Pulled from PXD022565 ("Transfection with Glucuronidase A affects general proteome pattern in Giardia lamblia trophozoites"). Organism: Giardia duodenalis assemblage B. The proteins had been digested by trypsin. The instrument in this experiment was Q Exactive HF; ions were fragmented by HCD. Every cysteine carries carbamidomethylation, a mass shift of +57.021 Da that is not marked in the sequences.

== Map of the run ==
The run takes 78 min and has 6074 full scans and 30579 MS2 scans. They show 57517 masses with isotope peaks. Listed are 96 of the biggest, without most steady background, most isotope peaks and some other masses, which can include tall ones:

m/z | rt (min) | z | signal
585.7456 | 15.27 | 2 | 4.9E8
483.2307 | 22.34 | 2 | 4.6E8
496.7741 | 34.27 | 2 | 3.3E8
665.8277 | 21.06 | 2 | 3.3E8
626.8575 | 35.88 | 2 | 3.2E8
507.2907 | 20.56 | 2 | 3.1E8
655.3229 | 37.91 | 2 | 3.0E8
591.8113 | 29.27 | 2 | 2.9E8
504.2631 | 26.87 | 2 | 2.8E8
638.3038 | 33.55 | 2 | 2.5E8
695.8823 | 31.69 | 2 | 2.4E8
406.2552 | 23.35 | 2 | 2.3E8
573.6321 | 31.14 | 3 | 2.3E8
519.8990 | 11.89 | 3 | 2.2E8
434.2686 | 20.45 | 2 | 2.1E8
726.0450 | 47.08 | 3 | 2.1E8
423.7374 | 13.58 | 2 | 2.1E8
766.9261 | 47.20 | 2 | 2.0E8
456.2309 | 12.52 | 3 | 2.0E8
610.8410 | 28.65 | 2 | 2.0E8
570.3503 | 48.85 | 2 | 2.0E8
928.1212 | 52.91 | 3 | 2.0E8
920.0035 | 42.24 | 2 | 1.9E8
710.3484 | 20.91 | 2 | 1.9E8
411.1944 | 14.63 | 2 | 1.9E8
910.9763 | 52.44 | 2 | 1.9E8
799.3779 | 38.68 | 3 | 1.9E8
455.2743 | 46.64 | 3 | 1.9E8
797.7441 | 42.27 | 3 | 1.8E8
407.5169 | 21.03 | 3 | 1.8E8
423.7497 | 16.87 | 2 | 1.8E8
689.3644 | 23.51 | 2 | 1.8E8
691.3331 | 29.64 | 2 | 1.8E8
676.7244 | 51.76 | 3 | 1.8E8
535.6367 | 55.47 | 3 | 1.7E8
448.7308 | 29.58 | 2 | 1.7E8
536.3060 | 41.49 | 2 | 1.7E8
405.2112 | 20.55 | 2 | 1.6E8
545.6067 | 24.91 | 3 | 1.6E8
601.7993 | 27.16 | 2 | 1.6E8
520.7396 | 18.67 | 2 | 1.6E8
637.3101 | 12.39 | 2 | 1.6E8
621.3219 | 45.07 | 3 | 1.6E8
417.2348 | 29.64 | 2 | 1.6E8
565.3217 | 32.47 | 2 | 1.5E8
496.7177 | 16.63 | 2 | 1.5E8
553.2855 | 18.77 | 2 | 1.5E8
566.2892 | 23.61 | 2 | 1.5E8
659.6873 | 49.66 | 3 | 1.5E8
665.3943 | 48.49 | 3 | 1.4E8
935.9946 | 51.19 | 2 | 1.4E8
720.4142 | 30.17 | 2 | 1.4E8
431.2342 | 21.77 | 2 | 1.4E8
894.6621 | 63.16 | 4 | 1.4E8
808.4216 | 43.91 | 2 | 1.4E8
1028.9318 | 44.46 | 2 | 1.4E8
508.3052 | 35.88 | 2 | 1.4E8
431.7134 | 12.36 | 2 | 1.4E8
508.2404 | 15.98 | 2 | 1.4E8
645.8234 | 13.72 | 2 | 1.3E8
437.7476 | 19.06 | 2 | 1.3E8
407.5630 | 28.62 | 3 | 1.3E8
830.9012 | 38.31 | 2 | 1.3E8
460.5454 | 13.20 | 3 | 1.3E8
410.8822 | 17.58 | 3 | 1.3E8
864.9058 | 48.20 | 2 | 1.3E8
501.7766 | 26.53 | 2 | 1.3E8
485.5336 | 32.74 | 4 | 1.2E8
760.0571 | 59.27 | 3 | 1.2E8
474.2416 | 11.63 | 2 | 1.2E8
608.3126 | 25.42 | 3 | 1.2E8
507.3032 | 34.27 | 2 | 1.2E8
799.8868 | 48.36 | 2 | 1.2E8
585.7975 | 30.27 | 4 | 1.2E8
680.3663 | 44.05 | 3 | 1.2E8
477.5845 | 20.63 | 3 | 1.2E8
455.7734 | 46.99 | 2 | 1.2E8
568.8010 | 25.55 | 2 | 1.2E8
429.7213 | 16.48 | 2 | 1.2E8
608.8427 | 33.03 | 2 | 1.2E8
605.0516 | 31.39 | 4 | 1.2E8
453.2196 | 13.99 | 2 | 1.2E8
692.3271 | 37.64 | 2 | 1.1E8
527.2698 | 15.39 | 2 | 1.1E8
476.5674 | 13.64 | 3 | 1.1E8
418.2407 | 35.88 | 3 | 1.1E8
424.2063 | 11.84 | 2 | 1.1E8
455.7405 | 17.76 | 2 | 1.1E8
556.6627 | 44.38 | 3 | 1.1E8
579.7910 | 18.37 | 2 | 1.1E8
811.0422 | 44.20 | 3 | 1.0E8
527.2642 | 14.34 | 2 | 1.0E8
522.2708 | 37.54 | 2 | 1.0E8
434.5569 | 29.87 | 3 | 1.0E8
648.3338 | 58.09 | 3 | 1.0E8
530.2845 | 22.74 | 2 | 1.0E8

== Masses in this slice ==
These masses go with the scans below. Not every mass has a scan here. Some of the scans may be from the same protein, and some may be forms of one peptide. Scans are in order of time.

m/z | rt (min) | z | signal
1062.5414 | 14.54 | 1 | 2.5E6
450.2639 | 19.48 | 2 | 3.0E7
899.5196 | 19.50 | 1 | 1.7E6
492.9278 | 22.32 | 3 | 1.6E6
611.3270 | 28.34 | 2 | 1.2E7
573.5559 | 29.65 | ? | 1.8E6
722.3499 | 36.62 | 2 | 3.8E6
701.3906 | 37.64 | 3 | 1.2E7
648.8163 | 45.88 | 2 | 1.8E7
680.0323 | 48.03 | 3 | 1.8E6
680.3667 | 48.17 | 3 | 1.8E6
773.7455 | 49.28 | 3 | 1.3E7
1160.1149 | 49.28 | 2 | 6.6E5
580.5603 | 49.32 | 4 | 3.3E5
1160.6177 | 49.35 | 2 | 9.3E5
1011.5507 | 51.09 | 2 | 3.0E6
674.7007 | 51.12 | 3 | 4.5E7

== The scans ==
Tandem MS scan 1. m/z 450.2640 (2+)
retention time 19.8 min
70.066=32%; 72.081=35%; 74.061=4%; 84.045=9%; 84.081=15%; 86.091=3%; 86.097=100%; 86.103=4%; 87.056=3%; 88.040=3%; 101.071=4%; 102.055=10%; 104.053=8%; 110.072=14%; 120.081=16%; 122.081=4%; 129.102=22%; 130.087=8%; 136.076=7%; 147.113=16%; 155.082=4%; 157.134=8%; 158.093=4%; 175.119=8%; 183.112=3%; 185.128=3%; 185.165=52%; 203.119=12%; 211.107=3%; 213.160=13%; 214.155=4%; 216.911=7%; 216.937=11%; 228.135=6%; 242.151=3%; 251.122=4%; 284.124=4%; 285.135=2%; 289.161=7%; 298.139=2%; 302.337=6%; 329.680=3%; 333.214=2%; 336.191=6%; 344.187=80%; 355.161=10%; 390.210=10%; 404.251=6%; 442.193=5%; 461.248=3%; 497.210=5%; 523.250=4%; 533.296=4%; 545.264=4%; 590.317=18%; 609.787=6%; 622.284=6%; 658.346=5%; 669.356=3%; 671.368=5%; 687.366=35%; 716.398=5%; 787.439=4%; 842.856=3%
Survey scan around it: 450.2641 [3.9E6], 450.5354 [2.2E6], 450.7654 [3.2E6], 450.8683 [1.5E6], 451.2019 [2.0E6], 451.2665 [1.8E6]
Candidate: VLPGEASVK
Chance of being right: 99%
Other candidates: none close
Source protein: Acyl-CoA synthetase (NDP forming) (QR46_0154, A0A132P0I2)
Peak annotations:
70.066	imm. P
72.081	imm. V
84.045	imm. E-H2O
84.081	imm. K-NH3
86.097	imm. L/I
102.055	imm. E
129.102	y1-H2O
130.087	y1-NH3
147.113	y1
155.082	internal PG
185.165	a2
213.160	b2
284.124	internal PGE
333.214	y3
344.187	y7++
355.161	internal PGEA
404.251	y4
442.193	internal PGEAS
533.296	y5
590.317	y6
669.356	y7-H2O
687.366	y7

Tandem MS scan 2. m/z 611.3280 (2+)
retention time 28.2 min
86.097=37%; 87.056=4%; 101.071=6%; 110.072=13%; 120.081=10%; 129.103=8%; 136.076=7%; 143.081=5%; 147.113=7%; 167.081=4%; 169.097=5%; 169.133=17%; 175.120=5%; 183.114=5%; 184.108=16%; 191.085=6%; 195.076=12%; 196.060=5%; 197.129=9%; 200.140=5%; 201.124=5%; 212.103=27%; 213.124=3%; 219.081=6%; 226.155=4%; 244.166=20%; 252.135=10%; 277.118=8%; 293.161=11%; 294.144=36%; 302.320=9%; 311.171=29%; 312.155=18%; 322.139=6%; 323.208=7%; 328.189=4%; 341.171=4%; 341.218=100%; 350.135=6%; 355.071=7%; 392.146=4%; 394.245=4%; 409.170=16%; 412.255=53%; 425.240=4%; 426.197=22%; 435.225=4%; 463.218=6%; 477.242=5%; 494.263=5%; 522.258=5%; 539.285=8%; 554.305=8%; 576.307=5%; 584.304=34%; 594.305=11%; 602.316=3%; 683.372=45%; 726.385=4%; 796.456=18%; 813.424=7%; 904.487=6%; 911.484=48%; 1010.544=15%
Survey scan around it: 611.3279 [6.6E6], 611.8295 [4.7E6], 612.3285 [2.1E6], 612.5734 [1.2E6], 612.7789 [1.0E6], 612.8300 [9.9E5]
Candidate: NPVDIVGDAPPK
Chance of being right: 99%
Other candidates: none close
Source protein: Acyl-CoA synthetase (NDP forming) (QR46_0154, A0A132P0I2)
Peak annotations:
86.097	imm. L/I
87.056	a1
129.103	y1-H2O
147.113	y1
169.097	internal AP
169.133	internal PV-CO
184.108	a2
195.076	b2-NH3
197.129	internal PV
212.103	b2
226.155	y2-H2O
244.166	y2
293.161	b3-H2O
294.144	b3-NH3
311.171	b3
312.155	internal PVD
323.208	y3-H2O
328.189	internal VDI
341.218	y3
394.245	y4-H2O
409.170	b4-NH3
412.255	y4
425.240	internal PVDI
426.197	b4
522.258	b5-NH3
539.285	b5
554.305	y11++
584.304	y6
602.316	parent-H2O++
683.372	y7
796.456	y8
911.484	y9
1010.544	y10

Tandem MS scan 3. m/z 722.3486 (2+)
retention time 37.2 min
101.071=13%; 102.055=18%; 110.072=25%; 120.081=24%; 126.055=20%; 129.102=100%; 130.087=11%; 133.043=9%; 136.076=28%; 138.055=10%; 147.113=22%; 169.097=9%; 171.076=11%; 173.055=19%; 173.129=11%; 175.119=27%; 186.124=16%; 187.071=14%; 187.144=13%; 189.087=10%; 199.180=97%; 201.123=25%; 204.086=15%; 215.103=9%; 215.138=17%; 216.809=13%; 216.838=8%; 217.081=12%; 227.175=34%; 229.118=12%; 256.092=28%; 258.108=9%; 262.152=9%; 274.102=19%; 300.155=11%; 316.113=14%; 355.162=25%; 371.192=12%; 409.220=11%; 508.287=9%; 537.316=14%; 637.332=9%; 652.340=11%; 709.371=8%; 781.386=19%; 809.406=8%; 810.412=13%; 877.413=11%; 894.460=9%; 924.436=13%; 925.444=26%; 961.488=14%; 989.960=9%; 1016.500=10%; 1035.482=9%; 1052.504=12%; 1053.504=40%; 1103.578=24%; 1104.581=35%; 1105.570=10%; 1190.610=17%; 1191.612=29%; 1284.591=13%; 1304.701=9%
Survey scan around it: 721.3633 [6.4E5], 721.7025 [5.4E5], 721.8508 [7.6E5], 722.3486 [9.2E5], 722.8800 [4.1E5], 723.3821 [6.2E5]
Candidate: RYEDALEICFK
Chance of being right: 90%
Other candidates: none close
Source protein: Acyl-CoA synthetase (NDP forming) (QR46_0154, A0A132P0I2)
Peak annotations:
102.055	imm. E
120.081	imm. F
129.102	y1-H2O
130.087	y1-NH3
133.043	imm. C(cam)
136.076	imm. Y
147.113	y1
809.406	y6
877.413	b7
Another precursor seems to contribute: GKSELDHLTCELEDYKAR/3 at m/z 722.01, with y1 175.119, b2 186.124, y4 537.316, y5 652.340, y6 781.386, y10 1284.591

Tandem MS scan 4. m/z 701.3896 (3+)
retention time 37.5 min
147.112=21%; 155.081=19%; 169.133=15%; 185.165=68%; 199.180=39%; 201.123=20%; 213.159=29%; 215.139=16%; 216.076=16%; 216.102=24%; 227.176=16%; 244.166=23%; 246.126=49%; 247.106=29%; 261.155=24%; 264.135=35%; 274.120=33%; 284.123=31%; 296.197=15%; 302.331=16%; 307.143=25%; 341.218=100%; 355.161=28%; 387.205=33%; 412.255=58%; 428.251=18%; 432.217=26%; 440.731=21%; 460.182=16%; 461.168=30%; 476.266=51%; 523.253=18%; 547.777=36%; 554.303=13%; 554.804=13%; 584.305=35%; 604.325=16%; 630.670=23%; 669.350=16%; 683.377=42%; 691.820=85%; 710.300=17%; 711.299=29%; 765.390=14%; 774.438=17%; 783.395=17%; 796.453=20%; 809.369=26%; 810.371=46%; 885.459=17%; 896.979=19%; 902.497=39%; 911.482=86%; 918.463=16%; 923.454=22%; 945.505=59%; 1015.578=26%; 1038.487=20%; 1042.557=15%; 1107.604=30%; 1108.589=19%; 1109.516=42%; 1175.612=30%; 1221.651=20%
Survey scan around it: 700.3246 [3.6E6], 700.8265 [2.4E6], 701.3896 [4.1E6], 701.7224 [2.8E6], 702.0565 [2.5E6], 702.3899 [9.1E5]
Compared with scan 2, this peptide measures about 880.51 Da heavier. The peaks in common include scan 2's y2, y3, y4, y6, y7, y8, y9 and y11++.
Candidate: VLPGEASVKNPVDIVGDAPPK
Chance of being right: 99%
Other candidates: none close
Source protein: Acyl-CoA synthetase (NDP forming) (QR46_0154, A0A132P0I2)
Peak annotations:
147.112	y1
185.165	a2
213.159	b2
244.166	y2
284.123	internal PGE
341.218	y3
355.161	internal PGEA
412.255	y4
554.303	y11++
554.804	y11++ isotope
584.305	y6
630.670	y19+++
683.377	y7
796.453	y8
896.979	y18++
911.482	y9
945.505	y19++
1107.604	y11
1221.651	y12

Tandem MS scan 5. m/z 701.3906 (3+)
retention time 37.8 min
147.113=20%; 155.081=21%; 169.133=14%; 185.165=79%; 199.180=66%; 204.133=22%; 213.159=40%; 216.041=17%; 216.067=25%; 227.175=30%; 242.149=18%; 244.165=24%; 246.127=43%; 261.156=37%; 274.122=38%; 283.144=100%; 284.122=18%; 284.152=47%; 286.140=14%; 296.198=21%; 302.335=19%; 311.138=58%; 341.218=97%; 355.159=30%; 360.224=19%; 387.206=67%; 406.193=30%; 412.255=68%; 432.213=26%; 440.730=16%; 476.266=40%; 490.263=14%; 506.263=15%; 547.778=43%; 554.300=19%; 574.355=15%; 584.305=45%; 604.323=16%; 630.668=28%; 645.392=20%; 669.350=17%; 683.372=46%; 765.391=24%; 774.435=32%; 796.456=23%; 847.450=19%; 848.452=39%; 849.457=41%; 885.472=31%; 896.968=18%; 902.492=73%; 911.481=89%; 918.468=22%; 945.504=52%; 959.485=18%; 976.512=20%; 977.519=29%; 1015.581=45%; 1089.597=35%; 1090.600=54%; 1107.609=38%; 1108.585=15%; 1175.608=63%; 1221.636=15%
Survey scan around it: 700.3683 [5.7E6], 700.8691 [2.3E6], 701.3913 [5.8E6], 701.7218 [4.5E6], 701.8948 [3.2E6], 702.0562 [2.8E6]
Same precursor as scan 4 and at about the same time. Shared peaks include scan 4's y8, y9, y11, y11++, y12, y18++, y19++ and y19+++.
Candidate: VLPGEASVKNPVDIVGDAPPK
Chance of being right: 99%
Other candidates: none close
Source protein: Acyl-CoA synthetase (NDP forming) (QR46_0154, A0A132P0I2)
Peak annotations:
147.113	y1
185.165	a2
213.159	b2
244.165	y2
284.122	internal PGE
341.218	y3
355.159	internal PGEA
412.255	y4
554.300	y11++
584.305	y6
630.668	y19+++
683.372	y7
796.456	y8
896.968	y18++
911.481	y9
945.504	y19++
1089.597	y11-H2O
1107.609	y11
1221.636	y12

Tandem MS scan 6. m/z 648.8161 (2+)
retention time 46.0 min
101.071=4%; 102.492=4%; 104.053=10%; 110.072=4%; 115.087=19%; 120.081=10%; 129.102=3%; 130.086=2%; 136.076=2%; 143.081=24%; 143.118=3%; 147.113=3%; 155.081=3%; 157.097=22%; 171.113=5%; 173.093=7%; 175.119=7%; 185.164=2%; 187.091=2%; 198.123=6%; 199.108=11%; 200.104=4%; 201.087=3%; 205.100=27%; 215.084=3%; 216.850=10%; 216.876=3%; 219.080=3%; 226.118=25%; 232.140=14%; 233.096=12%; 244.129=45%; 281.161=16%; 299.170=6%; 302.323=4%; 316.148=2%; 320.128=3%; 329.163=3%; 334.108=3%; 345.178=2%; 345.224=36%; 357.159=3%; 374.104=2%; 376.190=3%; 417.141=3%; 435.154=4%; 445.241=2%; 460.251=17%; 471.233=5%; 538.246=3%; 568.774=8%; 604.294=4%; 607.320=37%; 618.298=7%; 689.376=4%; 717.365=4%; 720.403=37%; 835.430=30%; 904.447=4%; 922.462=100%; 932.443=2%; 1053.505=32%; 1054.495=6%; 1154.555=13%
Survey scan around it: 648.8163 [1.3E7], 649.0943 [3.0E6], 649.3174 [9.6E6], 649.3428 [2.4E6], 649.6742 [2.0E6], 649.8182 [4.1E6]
Candidate: AATMSDLFDLGR
Chance of being right: 99%
Other candidates: none close
Source protein: Acyl-CoA synthetase (NDP forming) (QR46_0154, A0A132P0I2)
Peak annotations:
104.053	imm. M
115.087	a2
120.081	imm. F
143.081	b2
143.118	internal LG-CO
155.081	internal AT-H2O
171.113	internal LG
173.093	internal AT
175.119	y1
205.100	internal TM-CO
215.084	internal TM-H2O
219.080	internal MS
226.118	b3-H2O
232.140	y2
233.096	internal TM
244.129	b3
316.148	internal SDL
320.128	internal TMS
334.108	internal MSD
345.224	y3
357.159	b4-H2O
435.154	internal TMSD
460.251	y4
568.774	y10-H2O++
604.294	y11-H2O++
607.320	y5
720.403	y6
835.430	y7
904.447	y8-H2O
922.462	y8
1053.505	y9
1154.555	y10

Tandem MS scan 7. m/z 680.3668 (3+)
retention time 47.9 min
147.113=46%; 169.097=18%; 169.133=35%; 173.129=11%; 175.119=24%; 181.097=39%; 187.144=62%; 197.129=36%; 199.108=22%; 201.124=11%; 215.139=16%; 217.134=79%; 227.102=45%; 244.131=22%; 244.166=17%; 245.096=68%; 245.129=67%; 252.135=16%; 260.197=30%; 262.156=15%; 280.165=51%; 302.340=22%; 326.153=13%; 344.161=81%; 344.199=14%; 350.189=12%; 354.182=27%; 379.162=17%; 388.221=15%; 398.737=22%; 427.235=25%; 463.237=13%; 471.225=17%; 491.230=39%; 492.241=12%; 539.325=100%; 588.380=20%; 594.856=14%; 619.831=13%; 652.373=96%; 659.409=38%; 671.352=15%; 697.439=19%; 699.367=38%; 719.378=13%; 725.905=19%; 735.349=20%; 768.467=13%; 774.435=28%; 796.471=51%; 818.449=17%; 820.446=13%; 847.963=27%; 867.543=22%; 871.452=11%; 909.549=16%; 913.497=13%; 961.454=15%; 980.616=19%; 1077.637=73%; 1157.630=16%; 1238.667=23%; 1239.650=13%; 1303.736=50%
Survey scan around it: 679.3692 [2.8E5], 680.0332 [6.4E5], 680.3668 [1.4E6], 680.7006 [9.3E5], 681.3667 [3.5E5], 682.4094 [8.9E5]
Candidate: M[+15.9949]PVFPFPEPAIHATGAVLK as its M+1 isotope
Chance of being right: 99%
Other candidates: none close
Source protein: Acyl-CoA synthetase (NDP forming) (QR46_0154, A0A132P0I2)
Peak annotations:
147.113	y1
169.097	internal PA
169.133	internal PV-CO
181.097	b2-CH4SO
197.129	internal PV
199.108	internal PE-CO
217.134	internal FP-CO
227.102	internal PE
244.166	y5++
245.096	b2
245.129	internal FP
260.197	y2
280.165	b3-CH4SO
326.153	b3-H2O
344.161	b3
344.199	internal PVF
398.737	y8++
427.235	b4-CH4SO
463.237	a4
471.225	internal PFPE
491.230	b4
539.325	y11++
588.380	y6
652.373	y13++
659.409	y7
671.352	b6-CH4SO
725.905	y14++
735.349	b6
774.435	y15++
796.471	y8
847.963	y16++
909.549	y9
961.454	b8
1077.637	y11
1303.736	y13

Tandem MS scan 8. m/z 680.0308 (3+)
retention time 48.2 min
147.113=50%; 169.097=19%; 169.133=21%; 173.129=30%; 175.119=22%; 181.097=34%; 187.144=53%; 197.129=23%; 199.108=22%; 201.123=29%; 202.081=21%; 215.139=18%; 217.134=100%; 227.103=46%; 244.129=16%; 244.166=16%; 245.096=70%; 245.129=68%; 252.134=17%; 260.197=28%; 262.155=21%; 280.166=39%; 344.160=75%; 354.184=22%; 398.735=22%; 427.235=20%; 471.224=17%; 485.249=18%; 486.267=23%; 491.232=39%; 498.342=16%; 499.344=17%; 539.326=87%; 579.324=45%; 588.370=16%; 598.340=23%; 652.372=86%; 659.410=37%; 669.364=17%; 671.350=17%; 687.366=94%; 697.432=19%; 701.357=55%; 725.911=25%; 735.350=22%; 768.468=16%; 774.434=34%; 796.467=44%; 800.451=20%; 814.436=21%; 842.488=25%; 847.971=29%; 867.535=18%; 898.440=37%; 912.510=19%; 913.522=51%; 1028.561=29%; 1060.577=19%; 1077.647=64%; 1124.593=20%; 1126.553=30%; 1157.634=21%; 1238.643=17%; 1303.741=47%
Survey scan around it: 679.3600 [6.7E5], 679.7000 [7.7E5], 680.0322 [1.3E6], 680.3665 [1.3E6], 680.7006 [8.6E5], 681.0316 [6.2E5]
Candidate: M[+15.9949]PVFPFPEPAIHATGAVLK
Chance of being right: 99%
Other candidates: none close
Source protein: Acyl-CoA synthetase (NDP forming) (QR46_0154, A0A132P0I2)
Peak annotations:
147.113	y1
181.097	b2-CH4SO
244.166	y5++
245.096	b2
260.197	y2
280.166	b3-CH4SO
344.160	b3
398.735	y8++
427.235	b4-CH4SO
471.224	internal PFPE
491.232	b4
539.326	y11++
588.370	y6
652.372	y13++
659.410	y7
725.911	y14++
735.350	b6
774.434	y15++
796.467	y8
847.971	y16++
1077.647	y11
1303.741	y13

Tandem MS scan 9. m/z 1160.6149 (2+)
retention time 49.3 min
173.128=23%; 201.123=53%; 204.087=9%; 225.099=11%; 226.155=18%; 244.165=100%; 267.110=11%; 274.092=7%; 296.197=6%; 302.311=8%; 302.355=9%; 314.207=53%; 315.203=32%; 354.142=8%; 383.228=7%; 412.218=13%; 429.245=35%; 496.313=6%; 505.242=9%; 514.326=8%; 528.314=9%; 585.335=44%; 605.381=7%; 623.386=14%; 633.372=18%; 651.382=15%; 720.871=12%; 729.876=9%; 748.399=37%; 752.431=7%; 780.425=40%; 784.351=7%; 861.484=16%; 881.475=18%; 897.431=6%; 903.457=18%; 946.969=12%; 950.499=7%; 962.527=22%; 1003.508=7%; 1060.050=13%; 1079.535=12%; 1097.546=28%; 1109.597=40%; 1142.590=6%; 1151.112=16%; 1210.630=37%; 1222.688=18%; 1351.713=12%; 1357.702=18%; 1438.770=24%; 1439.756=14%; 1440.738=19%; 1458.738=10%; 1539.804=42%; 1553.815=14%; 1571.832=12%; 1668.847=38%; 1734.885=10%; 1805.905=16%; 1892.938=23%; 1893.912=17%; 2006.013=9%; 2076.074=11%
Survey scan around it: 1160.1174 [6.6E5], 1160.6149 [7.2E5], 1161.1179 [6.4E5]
Candidate: TVLLSHETSEIFTLYGVNAPK as its M+1 isotope
Chance of being right: 99%
Other candidates: none close
Source protein: Acyl-CoA synthetase (NDP forming) (QR46_0154, A0A132P0I2)
Peak annotations:
173.128	a2
201.123	b2
225.099	internal SH
226.155	y2-H2O
244.165	y2
267.110	internal HE
296.197	b3-H2O
314.207	b3
315.203	y3
354.142	internal SHE
412.218	y4-NH3
429.245	y4
496.313	b5-H2O
514.326	b5
528.314	y5
585.335	y6
623.386	a6
633.372	b6-H2O
651.382	b6
720.871	b13-H2O++
729.876	b13++
748.399	y7
752.431	a7
780.425	b7
861.484	y8
881.475	b8
903.457	y16++
946.969	y17++
950.499	b9-H2O
962.527	y9
1003.508	y18++
1060.050	y19++
1079.535	b10-H2O
1097.546	b10
1109.597	y10
1151.112	parent-H2O++
1210.630	b11
1222.688	y11
1351.713	y12
1357.702	b12
1440.738	b13-H2O
1458.738	b13
1539.804	y14
1553.815	b14-H2O
1571.832	b14
1668.847	y15
1734.885	b15
1805.905	y16
1892.938	y17
2006.013	y18
2076.074	b19

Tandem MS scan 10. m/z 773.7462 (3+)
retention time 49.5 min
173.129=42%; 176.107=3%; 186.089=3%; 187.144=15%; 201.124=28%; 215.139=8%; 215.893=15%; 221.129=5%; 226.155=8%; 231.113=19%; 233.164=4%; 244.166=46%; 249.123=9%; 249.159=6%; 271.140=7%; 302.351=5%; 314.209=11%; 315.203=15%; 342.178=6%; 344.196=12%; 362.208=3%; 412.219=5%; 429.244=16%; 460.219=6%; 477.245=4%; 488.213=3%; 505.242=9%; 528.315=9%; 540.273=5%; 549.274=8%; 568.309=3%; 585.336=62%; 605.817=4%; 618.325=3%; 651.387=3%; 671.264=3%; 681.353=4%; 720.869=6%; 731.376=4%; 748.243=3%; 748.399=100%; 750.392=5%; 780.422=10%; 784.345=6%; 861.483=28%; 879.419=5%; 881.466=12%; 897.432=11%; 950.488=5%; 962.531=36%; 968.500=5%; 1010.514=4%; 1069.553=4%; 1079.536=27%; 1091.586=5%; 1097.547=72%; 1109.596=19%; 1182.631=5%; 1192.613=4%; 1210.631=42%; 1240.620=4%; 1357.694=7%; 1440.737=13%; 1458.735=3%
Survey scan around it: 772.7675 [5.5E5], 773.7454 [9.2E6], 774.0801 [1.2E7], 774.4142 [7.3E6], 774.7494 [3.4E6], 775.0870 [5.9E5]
Candidate: TVLLSHETSEIFTLYGVNAPK
Chance of being right: 99%
Other candidates: none close
Source protein: Acyl-CoA synthetase (NDP forming) (QR46_0154, A0A132P0I2)
Peak annotations:
173.129	a2
187.144	internal TL-CO
201.124	b2
215.139	internal TL
221.129	internal FT-CO
226.155	y2-H2O
231.113	internal FT-H2O
244.166	y2
249.123	internal FT
271.140	internal GVN
314.209	b3
315.203	y3
342.178	internal GVNA
344.196	internal IFT-H2O
362.208	internal IFT
412.219	y4-NH3
429.244	y4
528.315	y5
540.273	b10-H2O++
549.274	b10++
568.309	y6-NH3
585.336	y6
605.817	b11++
651.387	b6
720.869	b13-H2O++
731.376	y7-NH3
748.399	y7
780.422	b7
861.483	y8
881.466	b8
950.488	b9-H2O
962.531	y9
968.500	b9
1069.553	a10
1079.536	b10-H2O
1091.586	y10-H2O
1097.547	b10
1109.596	y10
1182.631	a11
1192.613	b11-H2O
1210.631	b11
1357.694	b12
1440.737	b13-H2O
1458.735	b13

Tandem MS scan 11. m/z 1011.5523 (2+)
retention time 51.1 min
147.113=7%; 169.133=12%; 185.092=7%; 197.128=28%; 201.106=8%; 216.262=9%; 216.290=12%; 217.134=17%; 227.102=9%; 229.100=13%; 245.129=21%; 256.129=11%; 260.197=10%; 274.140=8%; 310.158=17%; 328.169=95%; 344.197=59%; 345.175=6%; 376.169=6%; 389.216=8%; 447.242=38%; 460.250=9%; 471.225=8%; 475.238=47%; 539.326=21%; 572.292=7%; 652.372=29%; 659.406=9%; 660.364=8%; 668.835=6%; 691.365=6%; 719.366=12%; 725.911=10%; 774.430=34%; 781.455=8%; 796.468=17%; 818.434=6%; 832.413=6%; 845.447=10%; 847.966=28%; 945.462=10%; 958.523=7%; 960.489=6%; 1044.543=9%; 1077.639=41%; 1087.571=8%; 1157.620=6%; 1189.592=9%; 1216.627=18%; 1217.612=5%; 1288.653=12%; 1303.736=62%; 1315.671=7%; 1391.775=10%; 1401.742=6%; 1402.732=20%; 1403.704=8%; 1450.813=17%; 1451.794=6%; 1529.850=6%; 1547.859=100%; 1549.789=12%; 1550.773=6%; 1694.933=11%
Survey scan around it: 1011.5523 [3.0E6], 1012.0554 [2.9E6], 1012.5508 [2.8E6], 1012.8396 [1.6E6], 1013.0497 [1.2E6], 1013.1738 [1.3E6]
Against scan 8, this peptide measures about 15.98 Da lighter. Recurring here: scan 8's y8, y11, y11++, y13, y13++, y14++, y15++ and y16++. Shifted by that mass: scan 8's b6 to 719.366.
Candidate: MPVFPFPEPAIHATGAVLK
Chance of being right: 99%
Other candidates: none close
Source protein: Acyl-CoA synthetase (NDP forming) (QR46_0154, A0A132P0I2)
Peak annotations:
147.113	y1
169.133	internal PV-CO
197.128	internal PV
201.106	a2
217.134	internal FP-CO
227.102	internal PE
229.100	b2
245.129	internal FP
260.197	y2
310.158	b3-H2O
328.169	b3
344.197	internal PVF
447.242	a4
471.225	internal PFPE
475.238	b4
539.326	y11++
572.292	b5
652.372	y13++
659.406	y7
691.365	a6
719.366	b6
725.911	y14++
774.430	y15++
796.468	y8
832.413	b16++
847.966	y16++
945.462	b8
1077.639	y11
1303.736	y13
1450.813	y14
1529.850	y15-H2O
1547.859	y15
1694.933	y16
Another precursor seems to contribute: TTAAQFSVEELANSLANQK/2 at m/z 1011.51, with b3 274.140, b4 345.175, y3 389.216, y4 460.250, y6 660.364, y8 845.447, y10 1087.571, y14 1549.789

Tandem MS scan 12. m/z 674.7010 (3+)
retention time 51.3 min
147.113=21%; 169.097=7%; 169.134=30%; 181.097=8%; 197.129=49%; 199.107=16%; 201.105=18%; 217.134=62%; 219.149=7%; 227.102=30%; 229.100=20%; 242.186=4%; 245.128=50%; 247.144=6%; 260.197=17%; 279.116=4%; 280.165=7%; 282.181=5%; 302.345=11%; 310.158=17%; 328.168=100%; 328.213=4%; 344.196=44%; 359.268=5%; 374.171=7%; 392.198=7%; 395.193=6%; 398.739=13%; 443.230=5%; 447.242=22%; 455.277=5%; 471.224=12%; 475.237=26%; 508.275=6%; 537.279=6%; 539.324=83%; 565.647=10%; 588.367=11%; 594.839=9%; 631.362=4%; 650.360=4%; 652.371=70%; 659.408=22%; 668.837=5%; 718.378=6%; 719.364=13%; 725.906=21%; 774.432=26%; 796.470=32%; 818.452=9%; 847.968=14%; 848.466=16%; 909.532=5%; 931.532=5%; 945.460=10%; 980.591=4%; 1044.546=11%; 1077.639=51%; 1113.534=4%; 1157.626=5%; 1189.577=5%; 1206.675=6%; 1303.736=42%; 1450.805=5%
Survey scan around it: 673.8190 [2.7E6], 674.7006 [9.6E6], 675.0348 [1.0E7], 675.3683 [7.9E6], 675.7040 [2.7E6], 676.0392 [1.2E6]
The same neutral mass as scan 11, at another charge and at about the same time. Recurring here: scan 11's y11, y11++, y13, y13++, y14, y14++, y15++ and y16++.
Candidate: MPVFPFPEPAIHATGAVLK
Chance of being right: 99%
Other candidates: none close
Source protein: Acyl-CoA synthetase (NDP forming) (QR46_0154, A0A132P0I2)
Peak annotations:
147.113	y1
169.097	internal PA
169.134	internal PV-CO
197.129	internal PV
199.107	internal PE-CO
201.105	a2
217.134	internal FP-CO
219.149	internal VF-CO
227.102	internal PE
229.100	b2
242.186	y2-H2O
245.128	internal FP
247.144	internal VF
260.197	y2
282.181	internal PAI
310.158	b3-H2O
328.168	b3
344.196	internal PVF
359.268	y3
374.171	internal FPE
392.198	internal FPF
395.193	internal PEPA
398.739	y8++
447.242	a4
455.277	y9++
471.224	internal PFPE
475.237	b4
508.275	internal PEPAI
539.324	y11++
565.647	y16+++
588.367	y6
594.839	y12-H2O++
652.371	y13++
659.408	y7
719.364	b6
725.906	y14++
774.432	y15++
796.470	y8
847.968	y16++
848.466	y16++ isotope
945.460	b8
980.591	y10
1077.639	y11
1113.534	b10
1206.675	y12
1303.736	y13
1450.805	y14

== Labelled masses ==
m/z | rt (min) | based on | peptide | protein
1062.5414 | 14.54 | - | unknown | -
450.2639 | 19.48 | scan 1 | VLPGEASVK | Acyl-CoA synthetase (NDP forming) (A0A132P0I2)
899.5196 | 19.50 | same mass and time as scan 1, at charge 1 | VLPGEASVK | Acyl-CoA synthetase (NDP forming) (A0A132P0I2)
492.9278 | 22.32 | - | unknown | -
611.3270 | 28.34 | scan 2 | NPVDIVGDAPPK | Acyl-CoA synthetase (NDP forming) (A0A132P0I2)
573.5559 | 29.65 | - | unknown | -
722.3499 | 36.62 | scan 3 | RYEDALEICFK | Acyl-CoA synthetase (NDP forming) (A0A132P0I2)
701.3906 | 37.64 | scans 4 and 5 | VLPGEASVKNPVDIVGDAPPK | Acyl-CoA synthetase (NDP forming) (A0A132P0I2)
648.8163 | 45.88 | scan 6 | AATMSDLFDLGR | Acyl-CoA synthetase (NDP forming) (A0A132P0I2)
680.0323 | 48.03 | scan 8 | M[+15.9949]PVFPFPEPAIHATGAVLK | Acyl-CoA synthetase (NDP forming) (A0A132P0I2)
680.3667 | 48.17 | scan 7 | M[+15.9949]PVFPFPEPAIHATGAVLK as its M+1 isotope | Acyl-CoA synthetase (NDP forming) (A0A132P0I2)
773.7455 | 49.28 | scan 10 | TVLLSHETSEIFTLYGVNAPK | Acyl-CoA synthetase (NDP forming) (A0A132P0I2)
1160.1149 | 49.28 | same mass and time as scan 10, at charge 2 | TVLLSHETSEIFTLYGVNAPK | Acyl-CoA synthetase (NDP forming) (A0A132P0I2)
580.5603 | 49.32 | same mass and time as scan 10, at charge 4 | TVLLSHETSEIFTLYGVNAPK | Acyl-CoA synthetase (NDP forming) (A0A132P0I2)
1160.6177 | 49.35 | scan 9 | TVLLSHETSEIFTLYGVNAPK as its M+1 isotope | Acyl-CoA synthetase (NDP forming) (A0A132P0I2)
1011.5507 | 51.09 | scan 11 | MPVFPFPEPAIHATGAVLK | Acyl-CoA synthetase (NDP forming) (A0A132P0I2)
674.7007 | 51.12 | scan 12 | MPVFPFPEPAIHATGAVLK | Acyl-CoA synthetase (NDP forming) (A0A132P0I2)

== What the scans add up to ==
- Scans 1, 2, 3, 4, 5, 6, 7, 8, 9, 10, 11 and 12: 7 peptides of Acyl-CoA synthetase (NDP forming) (QR46_0154, A0A132P0I2). These scans cover residues 275-286, 337-368, 430-448 and 486-506 of its 715 residues.